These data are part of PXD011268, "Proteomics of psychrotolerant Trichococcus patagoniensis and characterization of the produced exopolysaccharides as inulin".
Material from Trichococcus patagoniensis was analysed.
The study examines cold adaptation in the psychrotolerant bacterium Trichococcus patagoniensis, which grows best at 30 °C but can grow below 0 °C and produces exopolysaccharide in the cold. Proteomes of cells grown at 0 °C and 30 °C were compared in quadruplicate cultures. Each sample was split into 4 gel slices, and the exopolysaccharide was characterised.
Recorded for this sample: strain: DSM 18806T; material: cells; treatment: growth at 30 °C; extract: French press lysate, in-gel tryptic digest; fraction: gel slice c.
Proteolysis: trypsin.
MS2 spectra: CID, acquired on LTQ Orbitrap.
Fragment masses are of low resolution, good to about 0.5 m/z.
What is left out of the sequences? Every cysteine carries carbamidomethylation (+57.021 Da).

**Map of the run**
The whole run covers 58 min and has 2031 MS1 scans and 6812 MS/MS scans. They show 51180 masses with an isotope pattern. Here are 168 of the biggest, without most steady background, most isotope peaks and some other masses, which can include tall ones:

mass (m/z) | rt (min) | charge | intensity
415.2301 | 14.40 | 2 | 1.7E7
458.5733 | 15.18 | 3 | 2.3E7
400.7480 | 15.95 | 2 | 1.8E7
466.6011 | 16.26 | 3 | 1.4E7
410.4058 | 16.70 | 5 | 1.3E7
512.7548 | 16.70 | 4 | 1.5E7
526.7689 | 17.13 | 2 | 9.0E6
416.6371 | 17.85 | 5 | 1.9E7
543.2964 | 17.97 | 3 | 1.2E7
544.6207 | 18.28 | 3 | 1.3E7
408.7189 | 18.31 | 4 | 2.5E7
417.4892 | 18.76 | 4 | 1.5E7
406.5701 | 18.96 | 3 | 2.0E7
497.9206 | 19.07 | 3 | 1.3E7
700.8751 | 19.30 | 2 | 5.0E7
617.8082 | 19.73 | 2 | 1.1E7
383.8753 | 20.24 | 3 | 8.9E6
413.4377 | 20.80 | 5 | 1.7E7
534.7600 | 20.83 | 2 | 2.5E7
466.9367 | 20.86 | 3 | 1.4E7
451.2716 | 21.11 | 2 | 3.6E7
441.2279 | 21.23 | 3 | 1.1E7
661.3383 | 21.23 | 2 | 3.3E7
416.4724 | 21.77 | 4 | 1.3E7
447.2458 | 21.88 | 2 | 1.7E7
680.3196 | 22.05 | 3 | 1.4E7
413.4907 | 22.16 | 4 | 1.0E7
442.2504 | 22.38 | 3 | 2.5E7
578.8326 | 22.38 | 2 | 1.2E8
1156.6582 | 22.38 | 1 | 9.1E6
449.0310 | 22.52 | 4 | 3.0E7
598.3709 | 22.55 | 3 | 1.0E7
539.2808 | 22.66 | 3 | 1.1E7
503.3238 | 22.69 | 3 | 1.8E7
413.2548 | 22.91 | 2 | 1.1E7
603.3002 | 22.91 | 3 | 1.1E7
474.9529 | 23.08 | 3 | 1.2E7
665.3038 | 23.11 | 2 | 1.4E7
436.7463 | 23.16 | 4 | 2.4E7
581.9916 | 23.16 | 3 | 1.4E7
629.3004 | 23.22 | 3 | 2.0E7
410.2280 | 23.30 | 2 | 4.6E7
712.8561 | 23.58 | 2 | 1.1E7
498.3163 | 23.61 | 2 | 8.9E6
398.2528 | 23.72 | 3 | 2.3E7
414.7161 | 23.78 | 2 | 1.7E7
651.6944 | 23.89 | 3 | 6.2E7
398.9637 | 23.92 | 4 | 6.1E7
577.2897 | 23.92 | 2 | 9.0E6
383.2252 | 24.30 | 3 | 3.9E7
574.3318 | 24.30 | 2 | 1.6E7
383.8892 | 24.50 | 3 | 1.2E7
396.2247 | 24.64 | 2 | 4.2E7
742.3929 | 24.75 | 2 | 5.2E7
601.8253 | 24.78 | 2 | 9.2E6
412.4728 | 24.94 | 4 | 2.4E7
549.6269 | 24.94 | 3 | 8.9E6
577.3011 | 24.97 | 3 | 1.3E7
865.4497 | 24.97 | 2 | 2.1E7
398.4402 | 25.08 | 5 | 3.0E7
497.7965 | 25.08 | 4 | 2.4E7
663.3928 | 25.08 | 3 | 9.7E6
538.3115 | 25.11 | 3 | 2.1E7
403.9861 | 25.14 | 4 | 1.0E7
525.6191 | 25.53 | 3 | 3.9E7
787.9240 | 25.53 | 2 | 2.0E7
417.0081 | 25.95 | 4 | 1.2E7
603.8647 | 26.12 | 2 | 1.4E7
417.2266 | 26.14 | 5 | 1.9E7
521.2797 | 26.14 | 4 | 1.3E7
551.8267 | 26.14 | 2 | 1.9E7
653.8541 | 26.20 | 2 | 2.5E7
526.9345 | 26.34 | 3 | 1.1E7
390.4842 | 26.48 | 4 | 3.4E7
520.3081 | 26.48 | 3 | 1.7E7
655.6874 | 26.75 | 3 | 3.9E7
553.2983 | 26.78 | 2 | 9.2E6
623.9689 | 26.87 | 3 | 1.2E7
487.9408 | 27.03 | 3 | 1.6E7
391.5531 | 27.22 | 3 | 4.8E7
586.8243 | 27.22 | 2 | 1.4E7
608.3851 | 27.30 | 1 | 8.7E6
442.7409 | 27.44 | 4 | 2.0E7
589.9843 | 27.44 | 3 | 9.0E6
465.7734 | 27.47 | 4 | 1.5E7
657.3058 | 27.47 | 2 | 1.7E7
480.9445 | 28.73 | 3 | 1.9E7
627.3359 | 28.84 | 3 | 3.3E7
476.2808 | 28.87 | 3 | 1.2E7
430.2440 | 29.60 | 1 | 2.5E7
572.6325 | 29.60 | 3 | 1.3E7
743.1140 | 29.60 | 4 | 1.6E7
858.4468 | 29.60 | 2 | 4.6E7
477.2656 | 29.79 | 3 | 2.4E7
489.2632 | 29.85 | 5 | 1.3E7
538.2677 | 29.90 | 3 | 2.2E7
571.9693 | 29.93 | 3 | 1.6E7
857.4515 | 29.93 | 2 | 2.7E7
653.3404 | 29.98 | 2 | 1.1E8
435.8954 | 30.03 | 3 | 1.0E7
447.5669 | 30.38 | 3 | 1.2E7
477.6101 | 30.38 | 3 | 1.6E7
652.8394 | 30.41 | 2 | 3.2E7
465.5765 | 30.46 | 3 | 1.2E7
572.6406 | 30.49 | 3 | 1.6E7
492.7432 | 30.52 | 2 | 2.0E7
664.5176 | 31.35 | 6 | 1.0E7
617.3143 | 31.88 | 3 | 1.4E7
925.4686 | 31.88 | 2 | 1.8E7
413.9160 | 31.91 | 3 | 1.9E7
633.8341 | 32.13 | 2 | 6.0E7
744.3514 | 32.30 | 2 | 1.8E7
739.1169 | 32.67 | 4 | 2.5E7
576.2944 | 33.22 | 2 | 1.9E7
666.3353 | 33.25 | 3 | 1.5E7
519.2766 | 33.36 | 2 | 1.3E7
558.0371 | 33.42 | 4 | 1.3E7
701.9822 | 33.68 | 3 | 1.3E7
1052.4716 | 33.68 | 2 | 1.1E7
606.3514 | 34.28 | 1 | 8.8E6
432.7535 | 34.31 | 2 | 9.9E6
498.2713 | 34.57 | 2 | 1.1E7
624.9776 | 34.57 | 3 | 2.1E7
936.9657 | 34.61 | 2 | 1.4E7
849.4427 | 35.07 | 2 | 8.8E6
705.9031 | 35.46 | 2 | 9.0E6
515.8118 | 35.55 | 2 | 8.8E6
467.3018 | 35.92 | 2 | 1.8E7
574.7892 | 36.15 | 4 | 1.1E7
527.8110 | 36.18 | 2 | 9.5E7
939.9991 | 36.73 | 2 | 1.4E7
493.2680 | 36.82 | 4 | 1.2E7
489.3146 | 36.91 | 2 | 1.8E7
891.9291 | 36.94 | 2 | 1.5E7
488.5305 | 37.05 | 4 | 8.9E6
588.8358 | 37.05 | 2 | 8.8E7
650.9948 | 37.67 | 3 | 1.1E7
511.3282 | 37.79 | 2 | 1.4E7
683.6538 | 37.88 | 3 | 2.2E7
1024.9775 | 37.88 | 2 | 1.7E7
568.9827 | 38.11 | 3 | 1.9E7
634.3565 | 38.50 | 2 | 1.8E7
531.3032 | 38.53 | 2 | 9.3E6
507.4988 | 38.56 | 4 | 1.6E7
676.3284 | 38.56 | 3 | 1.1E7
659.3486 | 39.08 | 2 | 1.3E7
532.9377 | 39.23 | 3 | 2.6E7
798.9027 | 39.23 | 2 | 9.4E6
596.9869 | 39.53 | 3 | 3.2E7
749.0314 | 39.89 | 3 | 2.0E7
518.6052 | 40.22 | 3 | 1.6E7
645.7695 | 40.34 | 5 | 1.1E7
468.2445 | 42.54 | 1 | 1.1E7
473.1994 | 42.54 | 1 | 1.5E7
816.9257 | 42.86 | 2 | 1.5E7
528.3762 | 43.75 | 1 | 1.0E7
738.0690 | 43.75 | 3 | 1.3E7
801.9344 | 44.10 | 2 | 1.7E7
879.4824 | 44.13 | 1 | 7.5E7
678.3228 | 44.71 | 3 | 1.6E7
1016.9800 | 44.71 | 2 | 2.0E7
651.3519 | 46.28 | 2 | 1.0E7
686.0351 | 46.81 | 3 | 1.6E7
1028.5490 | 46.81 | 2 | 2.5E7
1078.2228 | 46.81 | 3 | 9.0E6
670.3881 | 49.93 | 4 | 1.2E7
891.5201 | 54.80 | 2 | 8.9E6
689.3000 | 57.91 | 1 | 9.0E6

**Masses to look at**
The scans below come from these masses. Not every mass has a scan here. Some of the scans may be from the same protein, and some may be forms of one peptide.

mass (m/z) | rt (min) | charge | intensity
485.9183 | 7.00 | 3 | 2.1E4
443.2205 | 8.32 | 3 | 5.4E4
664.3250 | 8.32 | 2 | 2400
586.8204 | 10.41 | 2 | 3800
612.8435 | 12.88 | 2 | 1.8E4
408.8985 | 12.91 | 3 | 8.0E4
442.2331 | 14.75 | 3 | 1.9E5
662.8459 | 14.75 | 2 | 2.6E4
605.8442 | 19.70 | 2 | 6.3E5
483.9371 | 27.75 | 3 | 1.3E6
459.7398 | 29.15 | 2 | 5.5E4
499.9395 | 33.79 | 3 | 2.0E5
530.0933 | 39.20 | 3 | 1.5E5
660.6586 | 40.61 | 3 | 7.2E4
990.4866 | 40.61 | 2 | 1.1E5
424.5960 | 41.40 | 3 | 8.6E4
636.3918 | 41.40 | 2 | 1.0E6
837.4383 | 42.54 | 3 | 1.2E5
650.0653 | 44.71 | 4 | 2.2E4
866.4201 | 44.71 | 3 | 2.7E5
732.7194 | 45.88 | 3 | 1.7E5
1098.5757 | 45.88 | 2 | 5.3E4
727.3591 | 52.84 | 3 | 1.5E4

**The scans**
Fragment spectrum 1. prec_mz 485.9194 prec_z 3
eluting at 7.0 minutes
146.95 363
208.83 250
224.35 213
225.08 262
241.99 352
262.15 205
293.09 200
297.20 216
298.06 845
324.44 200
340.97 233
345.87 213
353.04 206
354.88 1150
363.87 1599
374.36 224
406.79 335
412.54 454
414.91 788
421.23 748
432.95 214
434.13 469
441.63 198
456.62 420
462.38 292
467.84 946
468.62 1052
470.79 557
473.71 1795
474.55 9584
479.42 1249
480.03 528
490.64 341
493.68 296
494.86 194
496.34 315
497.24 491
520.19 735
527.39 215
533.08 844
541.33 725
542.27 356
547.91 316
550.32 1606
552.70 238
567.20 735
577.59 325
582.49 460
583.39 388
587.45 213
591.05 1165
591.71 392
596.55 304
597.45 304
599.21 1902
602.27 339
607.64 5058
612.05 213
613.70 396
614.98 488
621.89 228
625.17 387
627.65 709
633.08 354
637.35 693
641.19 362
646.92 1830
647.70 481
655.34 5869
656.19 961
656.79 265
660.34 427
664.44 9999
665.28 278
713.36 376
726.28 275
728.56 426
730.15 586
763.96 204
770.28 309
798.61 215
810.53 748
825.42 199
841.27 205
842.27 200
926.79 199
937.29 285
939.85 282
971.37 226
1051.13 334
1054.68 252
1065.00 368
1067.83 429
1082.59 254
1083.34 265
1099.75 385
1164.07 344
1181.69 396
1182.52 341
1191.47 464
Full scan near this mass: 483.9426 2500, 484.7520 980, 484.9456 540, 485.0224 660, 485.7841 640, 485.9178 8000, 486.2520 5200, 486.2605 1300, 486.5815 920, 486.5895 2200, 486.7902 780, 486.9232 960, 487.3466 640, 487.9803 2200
Matches:
  KLDEEDNTHVKK | almost certain, 99%
Annotated peaks: 354.88 y6-H2O 2+, 363.87 y6 2+, 374.36 y3, 533.08 b9-H2O 2+ or b9-NH3 2+, 550.32 y9 2+, 591.05 b10 2+, 599.21 y10-H2O 2+ or y10-NH3 2+, 607.64 y10 2+, 655.34 b11 2+, 664.44 y11 2+

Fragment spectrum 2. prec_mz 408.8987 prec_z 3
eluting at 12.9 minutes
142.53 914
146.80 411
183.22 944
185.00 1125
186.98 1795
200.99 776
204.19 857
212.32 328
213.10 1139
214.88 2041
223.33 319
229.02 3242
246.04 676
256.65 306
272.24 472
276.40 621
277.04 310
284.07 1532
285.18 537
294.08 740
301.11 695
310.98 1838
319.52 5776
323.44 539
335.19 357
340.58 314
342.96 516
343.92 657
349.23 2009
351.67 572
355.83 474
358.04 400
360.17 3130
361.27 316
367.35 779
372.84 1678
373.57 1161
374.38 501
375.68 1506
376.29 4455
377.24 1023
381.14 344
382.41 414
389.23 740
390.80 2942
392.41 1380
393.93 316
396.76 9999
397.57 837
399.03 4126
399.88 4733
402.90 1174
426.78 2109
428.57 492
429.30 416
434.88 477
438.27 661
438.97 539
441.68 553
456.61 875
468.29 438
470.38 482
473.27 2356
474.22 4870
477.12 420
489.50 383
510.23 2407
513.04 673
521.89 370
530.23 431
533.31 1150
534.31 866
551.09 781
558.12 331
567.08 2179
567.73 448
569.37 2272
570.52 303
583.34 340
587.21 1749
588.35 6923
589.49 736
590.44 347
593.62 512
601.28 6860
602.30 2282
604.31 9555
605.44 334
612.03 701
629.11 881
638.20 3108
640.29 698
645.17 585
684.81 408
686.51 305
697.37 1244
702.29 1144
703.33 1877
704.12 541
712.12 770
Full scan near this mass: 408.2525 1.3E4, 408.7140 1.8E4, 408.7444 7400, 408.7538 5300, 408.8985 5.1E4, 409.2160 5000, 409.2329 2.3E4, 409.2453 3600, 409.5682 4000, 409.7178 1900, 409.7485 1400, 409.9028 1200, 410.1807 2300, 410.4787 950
Matches:
  RAPGQGALTTPR | almost certain, 99%
Annotated peaks: 284.07 b6 2+, 319.52 b7 2+, 376.29 b8 2+, 402.90 p-H2O 3+, 426.78 b9 2+, 474.22 y4, 510.23 b5, 567.08 b6, 587.21 y5, 638.20 b7

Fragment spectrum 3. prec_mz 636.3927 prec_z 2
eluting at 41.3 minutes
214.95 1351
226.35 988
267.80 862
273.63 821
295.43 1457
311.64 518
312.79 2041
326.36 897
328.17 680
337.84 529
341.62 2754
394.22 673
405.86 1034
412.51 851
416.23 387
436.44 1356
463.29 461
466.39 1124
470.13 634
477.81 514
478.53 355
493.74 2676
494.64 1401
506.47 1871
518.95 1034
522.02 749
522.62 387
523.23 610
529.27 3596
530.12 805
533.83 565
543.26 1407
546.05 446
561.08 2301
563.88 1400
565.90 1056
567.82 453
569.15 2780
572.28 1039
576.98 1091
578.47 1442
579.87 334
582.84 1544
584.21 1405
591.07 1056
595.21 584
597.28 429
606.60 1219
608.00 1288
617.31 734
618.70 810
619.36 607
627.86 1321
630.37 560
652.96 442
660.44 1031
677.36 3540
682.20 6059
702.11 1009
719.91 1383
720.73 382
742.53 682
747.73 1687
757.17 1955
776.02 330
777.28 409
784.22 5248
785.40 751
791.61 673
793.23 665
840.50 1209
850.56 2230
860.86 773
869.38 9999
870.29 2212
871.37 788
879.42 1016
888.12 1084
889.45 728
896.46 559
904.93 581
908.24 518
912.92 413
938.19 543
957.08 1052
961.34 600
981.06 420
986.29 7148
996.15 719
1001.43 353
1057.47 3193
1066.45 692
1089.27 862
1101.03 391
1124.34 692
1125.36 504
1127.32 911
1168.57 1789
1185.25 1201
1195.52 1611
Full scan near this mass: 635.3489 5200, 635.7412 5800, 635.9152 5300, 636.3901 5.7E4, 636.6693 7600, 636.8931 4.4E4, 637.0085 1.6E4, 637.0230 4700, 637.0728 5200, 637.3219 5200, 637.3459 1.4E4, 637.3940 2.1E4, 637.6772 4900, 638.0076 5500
Matches:
  ITAPLVFAGAIAK | almost certain, 99%
Annotated peaks: 214.95 b2, 493.74 y10 2+, 529.27 y11 2+, 579.87 y12 2+, 595.21 b6, 677.36 y7, 889.45 y9, 986.29 y10, 1057.47 y11

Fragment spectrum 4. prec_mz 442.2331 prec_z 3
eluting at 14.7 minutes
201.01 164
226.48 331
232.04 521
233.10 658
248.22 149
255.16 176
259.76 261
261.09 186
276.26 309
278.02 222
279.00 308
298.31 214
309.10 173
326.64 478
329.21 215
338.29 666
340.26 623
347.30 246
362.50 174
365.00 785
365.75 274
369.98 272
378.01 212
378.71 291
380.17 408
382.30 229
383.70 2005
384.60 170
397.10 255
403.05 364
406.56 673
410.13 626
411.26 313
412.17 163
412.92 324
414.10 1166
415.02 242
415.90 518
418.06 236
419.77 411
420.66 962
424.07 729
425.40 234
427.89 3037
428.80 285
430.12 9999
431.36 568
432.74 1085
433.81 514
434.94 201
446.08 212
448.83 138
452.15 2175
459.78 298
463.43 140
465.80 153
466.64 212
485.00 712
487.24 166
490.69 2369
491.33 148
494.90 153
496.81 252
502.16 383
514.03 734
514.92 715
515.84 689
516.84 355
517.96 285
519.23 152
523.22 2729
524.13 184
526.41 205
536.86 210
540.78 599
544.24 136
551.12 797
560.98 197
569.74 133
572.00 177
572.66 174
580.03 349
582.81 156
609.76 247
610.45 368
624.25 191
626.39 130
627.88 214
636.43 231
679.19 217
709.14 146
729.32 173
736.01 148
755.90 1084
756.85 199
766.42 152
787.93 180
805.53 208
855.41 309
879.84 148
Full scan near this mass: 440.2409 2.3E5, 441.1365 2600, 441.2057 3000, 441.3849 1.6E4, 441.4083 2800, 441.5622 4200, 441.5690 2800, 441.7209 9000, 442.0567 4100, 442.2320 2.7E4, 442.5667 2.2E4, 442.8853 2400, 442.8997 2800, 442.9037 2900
Matches:
  EGSATISKVNYR | almost certain, 99%
Annotated peaks: 383.70 y6 2+, 446.08 b5, 452.15 y3, 490.69 y8 2+

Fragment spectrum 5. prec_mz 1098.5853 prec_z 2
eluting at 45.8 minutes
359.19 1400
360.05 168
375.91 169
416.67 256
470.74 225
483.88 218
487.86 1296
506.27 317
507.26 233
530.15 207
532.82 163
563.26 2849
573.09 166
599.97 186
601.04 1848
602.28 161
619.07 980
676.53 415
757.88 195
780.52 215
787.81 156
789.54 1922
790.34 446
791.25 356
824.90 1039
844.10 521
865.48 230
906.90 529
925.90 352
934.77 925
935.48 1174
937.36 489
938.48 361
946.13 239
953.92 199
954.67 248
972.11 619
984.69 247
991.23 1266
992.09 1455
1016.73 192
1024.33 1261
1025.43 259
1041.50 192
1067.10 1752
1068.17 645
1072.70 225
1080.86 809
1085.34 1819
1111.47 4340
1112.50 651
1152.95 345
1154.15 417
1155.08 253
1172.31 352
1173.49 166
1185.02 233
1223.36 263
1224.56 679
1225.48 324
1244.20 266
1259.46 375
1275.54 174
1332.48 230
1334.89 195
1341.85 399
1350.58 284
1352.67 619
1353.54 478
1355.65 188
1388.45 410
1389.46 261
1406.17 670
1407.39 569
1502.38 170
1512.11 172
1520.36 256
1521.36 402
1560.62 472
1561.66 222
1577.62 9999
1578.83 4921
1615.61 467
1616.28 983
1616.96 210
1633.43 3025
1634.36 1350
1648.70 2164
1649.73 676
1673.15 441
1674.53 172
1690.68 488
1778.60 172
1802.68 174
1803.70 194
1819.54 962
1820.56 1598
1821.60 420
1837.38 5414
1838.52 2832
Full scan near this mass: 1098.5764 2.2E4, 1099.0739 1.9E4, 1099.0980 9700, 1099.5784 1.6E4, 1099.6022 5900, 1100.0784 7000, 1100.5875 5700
Matches:
  LTIGYAPQQISSFNIGFPSR | almost certain, 99%
Annotated peaks: 359.19 y3, 360.05 y3 13C, 506.27 y4, 530.15 b5-H2O, 563.26 y5, 601.04 b6-H2O, 619.07 b6, 789.54 y14 2+, 824.90 y15 2+, 844.10 b8, 934.77 y17 2+, 937.36 y8, 938.48 y8 13C, 991.23 y18 2+, 1024.33 y9, 1025.43 y9 13C, 1085.34 b10, 1111.47 y10, 1112.50 y10 13C, 1172.31 b11, 1173.49 b11 13C, 1224.56 y11, 1225.48 y11 13C, 1259.46 b12, 1352.67 y12, 1353.54 y12 13C, 1388.45 b13-H2O, 1560.62 y14-NH3, 1561.66 y14-NH3 13C, 1577.62 y14, 1615.61 b15-H2O, 1633.43 b15, 1634.36 b15 13C, 1648.70 y15, 1649.73 y15 13C, 1690.68 b16, 1820.56 b17-NH3, 1821.60 b17-NH3 13C

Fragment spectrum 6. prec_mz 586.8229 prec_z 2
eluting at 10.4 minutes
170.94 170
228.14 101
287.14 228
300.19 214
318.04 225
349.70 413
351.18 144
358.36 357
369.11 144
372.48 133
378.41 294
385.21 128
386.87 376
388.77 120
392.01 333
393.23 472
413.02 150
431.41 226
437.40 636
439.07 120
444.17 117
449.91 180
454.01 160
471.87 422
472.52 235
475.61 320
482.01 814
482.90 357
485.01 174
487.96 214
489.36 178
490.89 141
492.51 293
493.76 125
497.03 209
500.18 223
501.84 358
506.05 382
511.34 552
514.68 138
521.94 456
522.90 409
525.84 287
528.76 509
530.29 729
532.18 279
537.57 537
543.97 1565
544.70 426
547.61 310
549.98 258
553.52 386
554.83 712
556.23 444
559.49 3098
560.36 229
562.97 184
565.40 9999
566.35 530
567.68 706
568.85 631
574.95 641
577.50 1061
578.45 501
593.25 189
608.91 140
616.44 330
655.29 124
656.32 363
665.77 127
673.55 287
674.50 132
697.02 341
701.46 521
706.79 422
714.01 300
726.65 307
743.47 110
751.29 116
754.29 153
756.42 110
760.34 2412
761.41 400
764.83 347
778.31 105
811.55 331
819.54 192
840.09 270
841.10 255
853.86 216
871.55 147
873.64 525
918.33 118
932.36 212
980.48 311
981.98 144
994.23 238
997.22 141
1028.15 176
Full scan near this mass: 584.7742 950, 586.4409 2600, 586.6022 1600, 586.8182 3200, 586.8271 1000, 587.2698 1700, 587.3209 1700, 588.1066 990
Matches:
  IGELSGGQKQR | almost certain, 99%
Annotated peaks: 300.19 b3, 431.41 y3, 559.49 y4, 560.36 y4 13C, 577.50 p-H2O 2+, 616.44 y5, 673.55 y6, 674.50 y6 13C, 760.34 y7, 761.41 y7 13C, 873.64 y8

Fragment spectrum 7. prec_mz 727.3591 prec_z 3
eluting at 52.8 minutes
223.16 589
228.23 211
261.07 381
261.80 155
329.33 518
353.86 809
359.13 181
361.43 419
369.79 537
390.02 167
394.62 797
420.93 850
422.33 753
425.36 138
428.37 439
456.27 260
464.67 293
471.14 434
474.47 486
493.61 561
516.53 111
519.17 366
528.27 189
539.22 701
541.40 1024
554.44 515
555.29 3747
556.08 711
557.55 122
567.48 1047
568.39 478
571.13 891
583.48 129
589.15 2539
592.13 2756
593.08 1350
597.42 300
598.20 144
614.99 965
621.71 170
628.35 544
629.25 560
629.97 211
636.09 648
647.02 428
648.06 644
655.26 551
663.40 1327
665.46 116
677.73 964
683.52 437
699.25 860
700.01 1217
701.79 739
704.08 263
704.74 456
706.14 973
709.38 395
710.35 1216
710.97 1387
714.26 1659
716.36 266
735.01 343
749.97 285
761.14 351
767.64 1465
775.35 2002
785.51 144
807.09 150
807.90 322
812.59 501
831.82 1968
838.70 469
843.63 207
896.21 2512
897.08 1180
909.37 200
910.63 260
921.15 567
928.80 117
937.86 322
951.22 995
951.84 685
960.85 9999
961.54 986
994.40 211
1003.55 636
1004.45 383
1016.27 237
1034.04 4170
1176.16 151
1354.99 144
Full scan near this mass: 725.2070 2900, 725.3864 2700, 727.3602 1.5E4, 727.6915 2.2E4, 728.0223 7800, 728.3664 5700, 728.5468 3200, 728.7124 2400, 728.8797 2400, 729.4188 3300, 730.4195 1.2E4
Matches:
  IFEEELQDLHVLFSEM[+15.9949]GK | almost certain, 99%
Annotated peaks: 261.07 b2, 519.17 b4, 567.48 y5, 568.39 y5 13C, 589.15 y10 2+, 677.73 b11 2+, 710.35 y12 2+, 714.26 y6, 831.82 y14 2+, 896.21 y15 2+, 960.85 y16 2+, 1034.04 y17 2+

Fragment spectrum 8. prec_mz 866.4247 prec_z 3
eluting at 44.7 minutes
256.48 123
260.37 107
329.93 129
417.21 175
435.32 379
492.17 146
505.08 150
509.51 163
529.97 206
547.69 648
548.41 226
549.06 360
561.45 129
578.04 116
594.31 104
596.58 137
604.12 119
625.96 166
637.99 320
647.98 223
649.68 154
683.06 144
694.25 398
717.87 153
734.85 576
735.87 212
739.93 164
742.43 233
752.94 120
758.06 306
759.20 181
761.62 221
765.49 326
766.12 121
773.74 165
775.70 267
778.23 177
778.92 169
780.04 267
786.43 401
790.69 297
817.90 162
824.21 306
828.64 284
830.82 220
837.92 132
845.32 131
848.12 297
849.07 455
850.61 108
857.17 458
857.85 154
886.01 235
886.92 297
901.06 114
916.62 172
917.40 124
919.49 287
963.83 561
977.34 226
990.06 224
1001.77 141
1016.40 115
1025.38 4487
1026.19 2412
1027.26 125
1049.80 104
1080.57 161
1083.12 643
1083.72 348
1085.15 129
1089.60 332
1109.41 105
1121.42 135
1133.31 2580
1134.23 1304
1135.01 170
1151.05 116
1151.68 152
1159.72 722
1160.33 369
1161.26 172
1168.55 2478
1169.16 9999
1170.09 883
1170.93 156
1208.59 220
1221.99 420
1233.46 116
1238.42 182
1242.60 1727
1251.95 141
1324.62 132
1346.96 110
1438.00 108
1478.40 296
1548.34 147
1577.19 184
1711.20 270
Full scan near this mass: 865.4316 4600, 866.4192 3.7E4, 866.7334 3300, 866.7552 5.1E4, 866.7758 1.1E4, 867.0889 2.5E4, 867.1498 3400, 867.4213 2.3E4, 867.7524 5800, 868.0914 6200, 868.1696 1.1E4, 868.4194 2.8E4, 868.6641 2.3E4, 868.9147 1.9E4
Matches:
  IFATDPDLFVLDEPTTGMDKESR | almost certain, 99%
Annotated peaks: 548.41 b5, 742.43 b7-H2O, 765.49 y6, 919.49 y16 2+, 1025.38 y18 2+, 1083.12 y19 2+, 1133.31 y20 2+, 1159.72 b21-H2O 2+, 1168.55 b21 2+, 1169.16 y21 2+, 1242.60 y22 2+

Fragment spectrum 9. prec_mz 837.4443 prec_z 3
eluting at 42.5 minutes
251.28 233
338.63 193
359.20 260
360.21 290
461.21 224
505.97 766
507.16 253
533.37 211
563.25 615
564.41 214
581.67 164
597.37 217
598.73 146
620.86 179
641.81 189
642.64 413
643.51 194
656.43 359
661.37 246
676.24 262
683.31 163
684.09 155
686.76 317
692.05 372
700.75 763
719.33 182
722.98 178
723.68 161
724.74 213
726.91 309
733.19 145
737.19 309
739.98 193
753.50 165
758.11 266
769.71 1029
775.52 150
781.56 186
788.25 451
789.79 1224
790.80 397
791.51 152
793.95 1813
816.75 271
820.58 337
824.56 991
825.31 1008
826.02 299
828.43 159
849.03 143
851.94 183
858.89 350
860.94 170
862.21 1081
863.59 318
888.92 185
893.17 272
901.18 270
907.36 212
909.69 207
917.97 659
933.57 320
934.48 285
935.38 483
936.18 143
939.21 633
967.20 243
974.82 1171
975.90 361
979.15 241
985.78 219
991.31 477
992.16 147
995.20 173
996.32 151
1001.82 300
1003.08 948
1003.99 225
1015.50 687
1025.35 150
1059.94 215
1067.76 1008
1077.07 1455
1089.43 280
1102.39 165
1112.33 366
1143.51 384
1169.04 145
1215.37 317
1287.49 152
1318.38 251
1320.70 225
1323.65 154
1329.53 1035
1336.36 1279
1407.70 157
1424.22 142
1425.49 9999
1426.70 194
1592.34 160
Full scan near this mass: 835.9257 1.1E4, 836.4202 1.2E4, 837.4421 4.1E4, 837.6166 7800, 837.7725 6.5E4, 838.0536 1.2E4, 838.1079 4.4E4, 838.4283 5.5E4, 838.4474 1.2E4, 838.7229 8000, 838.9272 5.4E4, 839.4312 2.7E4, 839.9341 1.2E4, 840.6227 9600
Compared with scan 5, the neutral mass is about 314.16 Da heavier. Shared peaks include scan 5's y3, y5, y14 2+ and y15 2+. Shifted by that mass: that scan's b6 to 933.57 (b9 here).
Matches:
  GEKLTIGYAPQQISSFNIGFPSR | almost certain, 99%
Annotated peaks: 359.20 y3, 563.25 y5, 564.41 y5 13C, 676.24 y6, 769.71 y21-H2O 3+ or y21-NH3 3+, 789.79 y14 2+, 825.31 y15 2+, 862.21 b8, 917.97 b17 2+, 933.57 b9, 974.82 b18 2+, 1003.08 b19 2+, 1067.76 b20-H2O 2+

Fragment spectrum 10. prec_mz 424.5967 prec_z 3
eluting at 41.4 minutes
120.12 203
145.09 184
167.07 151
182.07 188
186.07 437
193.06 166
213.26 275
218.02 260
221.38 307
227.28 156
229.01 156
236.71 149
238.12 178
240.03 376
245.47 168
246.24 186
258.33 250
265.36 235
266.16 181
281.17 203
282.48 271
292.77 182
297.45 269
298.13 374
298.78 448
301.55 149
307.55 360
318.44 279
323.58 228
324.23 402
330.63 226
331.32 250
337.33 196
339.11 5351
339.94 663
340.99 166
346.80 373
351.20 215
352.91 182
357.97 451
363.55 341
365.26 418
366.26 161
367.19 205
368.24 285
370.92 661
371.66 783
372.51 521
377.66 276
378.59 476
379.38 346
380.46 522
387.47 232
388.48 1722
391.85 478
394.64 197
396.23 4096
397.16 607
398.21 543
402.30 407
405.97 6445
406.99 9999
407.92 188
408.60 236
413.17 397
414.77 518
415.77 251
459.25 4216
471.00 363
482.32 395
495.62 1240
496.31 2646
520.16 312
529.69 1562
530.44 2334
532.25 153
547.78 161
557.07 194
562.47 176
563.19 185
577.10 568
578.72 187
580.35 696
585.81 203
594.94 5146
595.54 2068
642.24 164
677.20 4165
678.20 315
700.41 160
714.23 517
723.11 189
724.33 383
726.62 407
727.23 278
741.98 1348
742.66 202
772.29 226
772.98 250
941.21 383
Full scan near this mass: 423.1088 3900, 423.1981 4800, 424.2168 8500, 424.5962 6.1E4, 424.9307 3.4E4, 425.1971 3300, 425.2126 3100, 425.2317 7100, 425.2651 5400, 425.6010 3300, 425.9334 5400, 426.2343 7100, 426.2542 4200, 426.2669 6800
Same neutral mass as scan 3, in a different charge state and at about the same time. The peaks in common include scan 3's b6, y7 and y11 2+.
Matches:
  ITAPLVFAGAIAK | almost certain, 99%
Annotated peaks: 120.12 imm(F), 218.02 y2, 331.32 y3, 339.11 y7 2+, 388.48 y8 2+, 402.30 y4, 406.99 b8 2+, 459.25 y5, 496.31 b5, 529.69 y11 2+, 530.44 y6, 595.54 b6, 677.20 y7, 678.20 y7 13C

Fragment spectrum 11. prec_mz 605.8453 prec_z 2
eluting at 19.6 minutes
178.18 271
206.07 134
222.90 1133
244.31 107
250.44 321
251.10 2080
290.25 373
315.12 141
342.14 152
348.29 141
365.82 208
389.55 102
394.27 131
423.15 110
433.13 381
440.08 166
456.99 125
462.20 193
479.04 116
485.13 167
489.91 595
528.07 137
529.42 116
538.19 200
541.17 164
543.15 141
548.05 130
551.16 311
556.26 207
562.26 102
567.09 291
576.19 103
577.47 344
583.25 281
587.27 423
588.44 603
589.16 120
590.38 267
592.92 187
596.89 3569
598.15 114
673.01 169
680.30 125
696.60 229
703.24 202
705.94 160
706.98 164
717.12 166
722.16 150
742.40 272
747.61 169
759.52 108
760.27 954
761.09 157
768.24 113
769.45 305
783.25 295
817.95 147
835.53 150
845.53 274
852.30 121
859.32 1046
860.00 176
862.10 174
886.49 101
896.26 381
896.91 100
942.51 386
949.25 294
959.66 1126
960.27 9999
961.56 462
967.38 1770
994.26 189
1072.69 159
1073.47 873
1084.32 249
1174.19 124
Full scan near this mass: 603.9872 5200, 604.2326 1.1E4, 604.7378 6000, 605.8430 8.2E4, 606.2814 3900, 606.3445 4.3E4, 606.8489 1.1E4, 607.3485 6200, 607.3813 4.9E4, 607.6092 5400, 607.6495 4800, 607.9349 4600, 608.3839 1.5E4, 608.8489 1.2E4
Matches:
  HITVSTSGLAPK | almost certain, 99%
Annotated peaks: 222.90 a2, 251.10 b2, 433.13 b4-H2O, 538.19 b5, 596.89 p-H2O 2+, 742.40 y8-H2O, 760.27 y8, 761.09 y8 13C, 783.25 b8, 859.32 y9, 896.26 b9, 942.51 y10-H2O, 949.25 b10-H2O, 960.27 y10, 967.38 b10, 1073.47 y11

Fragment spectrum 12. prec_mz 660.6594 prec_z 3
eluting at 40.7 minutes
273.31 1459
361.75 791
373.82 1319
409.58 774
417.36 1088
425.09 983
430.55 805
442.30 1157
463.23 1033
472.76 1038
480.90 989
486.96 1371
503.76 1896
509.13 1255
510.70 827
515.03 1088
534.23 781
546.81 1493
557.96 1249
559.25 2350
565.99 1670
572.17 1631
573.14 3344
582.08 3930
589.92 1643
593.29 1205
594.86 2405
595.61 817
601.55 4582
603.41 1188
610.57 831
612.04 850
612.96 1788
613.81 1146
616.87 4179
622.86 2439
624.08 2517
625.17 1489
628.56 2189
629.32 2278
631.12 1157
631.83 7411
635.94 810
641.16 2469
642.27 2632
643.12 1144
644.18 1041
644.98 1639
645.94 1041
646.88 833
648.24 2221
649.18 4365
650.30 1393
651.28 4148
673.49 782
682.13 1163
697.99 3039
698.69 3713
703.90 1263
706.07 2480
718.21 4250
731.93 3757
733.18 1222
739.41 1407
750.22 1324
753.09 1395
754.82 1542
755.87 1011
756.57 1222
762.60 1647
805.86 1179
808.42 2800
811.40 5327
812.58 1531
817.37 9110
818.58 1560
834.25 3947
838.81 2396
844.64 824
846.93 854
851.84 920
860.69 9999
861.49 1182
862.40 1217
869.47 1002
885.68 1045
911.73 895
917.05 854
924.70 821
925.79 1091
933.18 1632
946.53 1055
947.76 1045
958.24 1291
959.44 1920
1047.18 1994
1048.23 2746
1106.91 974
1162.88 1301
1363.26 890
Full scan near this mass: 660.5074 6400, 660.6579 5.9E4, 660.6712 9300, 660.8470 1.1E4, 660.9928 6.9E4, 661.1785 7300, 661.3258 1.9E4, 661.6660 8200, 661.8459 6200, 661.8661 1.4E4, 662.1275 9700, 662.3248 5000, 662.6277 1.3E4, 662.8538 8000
Matches:
  IQDDSFLNTEVTPEMLK | almost certain, 99%
Annotated peaks: 409.58 y7 2+, 573.14 b10-H2O 2+, 582.08 b10 2+, 631.83 b11 2+, 673.49 b12-H2O 2+, 682.13 b12 2+, 706.07 b6, 718.21 y6, 754.82 y13 2+, 817.37 y7, 860.69 b15 2+, 933.18 b8, 946.53 y8

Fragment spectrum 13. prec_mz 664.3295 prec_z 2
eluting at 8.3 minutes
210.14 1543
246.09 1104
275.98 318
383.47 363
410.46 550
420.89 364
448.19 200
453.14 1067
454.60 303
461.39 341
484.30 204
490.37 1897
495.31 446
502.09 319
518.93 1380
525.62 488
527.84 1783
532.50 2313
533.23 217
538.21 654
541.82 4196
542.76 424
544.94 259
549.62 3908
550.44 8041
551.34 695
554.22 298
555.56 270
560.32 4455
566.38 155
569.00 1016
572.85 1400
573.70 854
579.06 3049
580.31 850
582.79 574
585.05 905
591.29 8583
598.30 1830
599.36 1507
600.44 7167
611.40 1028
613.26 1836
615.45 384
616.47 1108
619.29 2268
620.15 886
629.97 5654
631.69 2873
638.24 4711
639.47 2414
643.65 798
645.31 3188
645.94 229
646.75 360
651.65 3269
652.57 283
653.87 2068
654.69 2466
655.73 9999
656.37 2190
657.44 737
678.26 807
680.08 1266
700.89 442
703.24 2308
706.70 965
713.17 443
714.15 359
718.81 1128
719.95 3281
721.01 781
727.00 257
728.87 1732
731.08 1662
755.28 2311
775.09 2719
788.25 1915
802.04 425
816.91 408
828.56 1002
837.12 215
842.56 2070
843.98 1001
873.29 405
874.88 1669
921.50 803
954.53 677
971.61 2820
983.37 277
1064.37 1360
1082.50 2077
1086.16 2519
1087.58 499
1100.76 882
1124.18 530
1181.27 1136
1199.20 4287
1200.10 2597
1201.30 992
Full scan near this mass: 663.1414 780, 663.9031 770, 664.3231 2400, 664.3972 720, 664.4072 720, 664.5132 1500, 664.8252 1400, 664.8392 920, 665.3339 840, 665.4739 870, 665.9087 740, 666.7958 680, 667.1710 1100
Matches:
  KLDEEDNTHVK | almost certain, 99%
Annotated peaks: 246.09 y2, 541.82 b9 2+, 591.29 b10 2+ or y10-H2O 2+, 598.30 y5, 600.44 y10 2+, 843.98 b7, 1064.37 b9-H2O, 1086.16 y9, 1181.27 b10, 1199.20 y10, 1200.10 y10 13C

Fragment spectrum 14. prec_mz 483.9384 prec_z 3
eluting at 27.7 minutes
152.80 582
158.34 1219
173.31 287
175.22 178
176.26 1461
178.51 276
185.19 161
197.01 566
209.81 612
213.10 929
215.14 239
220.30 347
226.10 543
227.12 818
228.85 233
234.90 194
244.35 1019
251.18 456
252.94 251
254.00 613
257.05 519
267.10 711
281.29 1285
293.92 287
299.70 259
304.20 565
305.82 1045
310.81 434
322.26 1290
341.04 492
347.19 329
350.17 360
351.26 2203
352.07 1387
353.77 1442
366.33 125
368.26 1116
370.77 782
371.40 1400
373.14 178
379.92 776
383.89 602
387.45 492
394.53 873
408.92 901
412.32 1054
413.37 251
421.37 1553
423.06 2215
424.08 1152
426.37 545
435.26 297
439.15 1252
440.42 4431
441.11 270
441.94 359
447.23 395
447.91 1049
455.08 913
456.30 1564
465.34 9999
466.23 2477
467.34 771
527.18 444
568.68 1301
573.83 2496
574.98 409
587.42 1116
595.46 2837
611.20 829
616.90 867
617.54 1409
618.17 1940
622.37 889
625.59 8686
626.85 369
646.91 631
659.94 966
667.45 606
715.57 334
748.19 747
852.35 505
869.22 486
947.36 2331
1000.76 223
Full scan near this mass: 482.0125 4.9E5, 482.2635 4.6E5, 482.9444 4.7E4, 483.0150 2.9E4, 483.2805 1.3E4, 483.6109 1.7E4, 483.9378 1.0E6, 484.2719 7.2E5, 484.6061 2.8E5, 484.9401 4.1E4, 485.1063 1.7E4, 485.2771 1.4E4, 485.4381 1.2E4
Matches: not identified

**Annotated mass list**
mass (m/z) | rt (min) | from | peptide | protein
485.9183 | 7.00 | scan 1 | KLDEEDNTHVKK | Zinc transport system ATP-binding protein (A0A2T5IPB9)
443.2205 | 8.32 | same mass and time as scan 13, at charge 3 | KLDEEDNTHVK | Zinc transport system ATP-binding protein (A0A2T5IPB9)
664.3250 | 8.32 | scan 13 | KLDEEDNTHVK | Zinc transport system ATP-binding protein (A0A2T5IPB9)
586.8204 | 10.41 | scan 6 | IGELSGGQKQR | Zinc transport system ATP-binding protein (A0A2T5IPB9)
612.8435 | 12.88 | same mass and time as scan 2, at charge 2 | RAPGQGALTTPR | aroC
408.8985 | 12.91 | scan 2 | RAPGQGALTTPR | aroC
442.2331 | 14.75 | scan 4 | EGSATISKVNYR | Zinc transport system ATP-binding protein (A0A2T5IPB9)
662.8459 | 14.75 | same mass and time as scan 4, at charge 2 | EGSATISKVNYR | Zinc transport system ATP-binding protein (A0A2T5IPB9)
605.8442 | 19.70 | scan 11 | HITVSTSGLAPK | rlmN
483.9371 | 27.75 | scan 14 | unknown | -
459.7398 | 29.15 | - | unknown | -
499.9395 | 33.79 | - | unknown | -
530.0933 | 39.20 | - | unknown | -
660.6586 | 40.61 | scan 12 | IQDDSFLNTEVTPEMLK | aroC
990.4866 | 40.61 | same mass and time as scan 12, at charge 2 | IQDDSFLNTEVTPEMLK | aroC
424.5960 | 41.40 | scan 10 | ITAPLVFAGAIAK | aroC
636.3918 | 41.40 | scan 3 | ITAPLVFAGAIAK | aroC
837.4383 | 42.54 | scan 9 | GEKLTIGYAPQQISSFNIGFPSR | Zinc transport system ATP-binding protein (A0A2T5IPB9)
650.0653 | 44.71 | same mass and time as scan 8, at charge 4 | IFATDPDLFVLDEPTTGMDKESR | Zinc transport system ATP-binding protein (A0A2T5IPB9)
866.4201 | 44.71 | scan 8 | IFATDPDLFVLDEPTTGMDKESR | Zinc transport system ATP-binding protein (A0A2T5IPB9)
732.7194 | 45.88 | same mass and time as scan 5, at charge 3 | LTIGYAPQQISSFNIGFPSR | Zinc transport system ATP-binding protein (A0A2T5IPB9)
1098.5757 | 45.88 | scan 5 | LTIGYAPQQISSFNIGFPSR | Zinc transport system ATP-binding protein (A0A2T5IPB9)
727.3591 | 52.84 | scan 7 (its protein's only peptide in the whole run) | IFEEELQDLHVLFSEM[+15.9949]GK | Phosphate-specific transport system accessory protein PhoU (A0A2T5IMH4) (rests on one peptide)

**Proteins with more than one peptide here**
- Scans 1, 4, 5, 6, 8, 9 and 13: 7 peptides of Zinc transport system ATP-binding protein (C8U37_10355, A0A2T5IPB9). These scans cover residues 57-91, 109-120, 135-145 and 151-173 of its 235 residues.
- Scans 2, 3, 10 and 12: 3 peptides of Chorismate synthase (aroC, A0A2T5IN05). These scans cover residues 47-58, 130-142 and 162-178 of its 365 residues.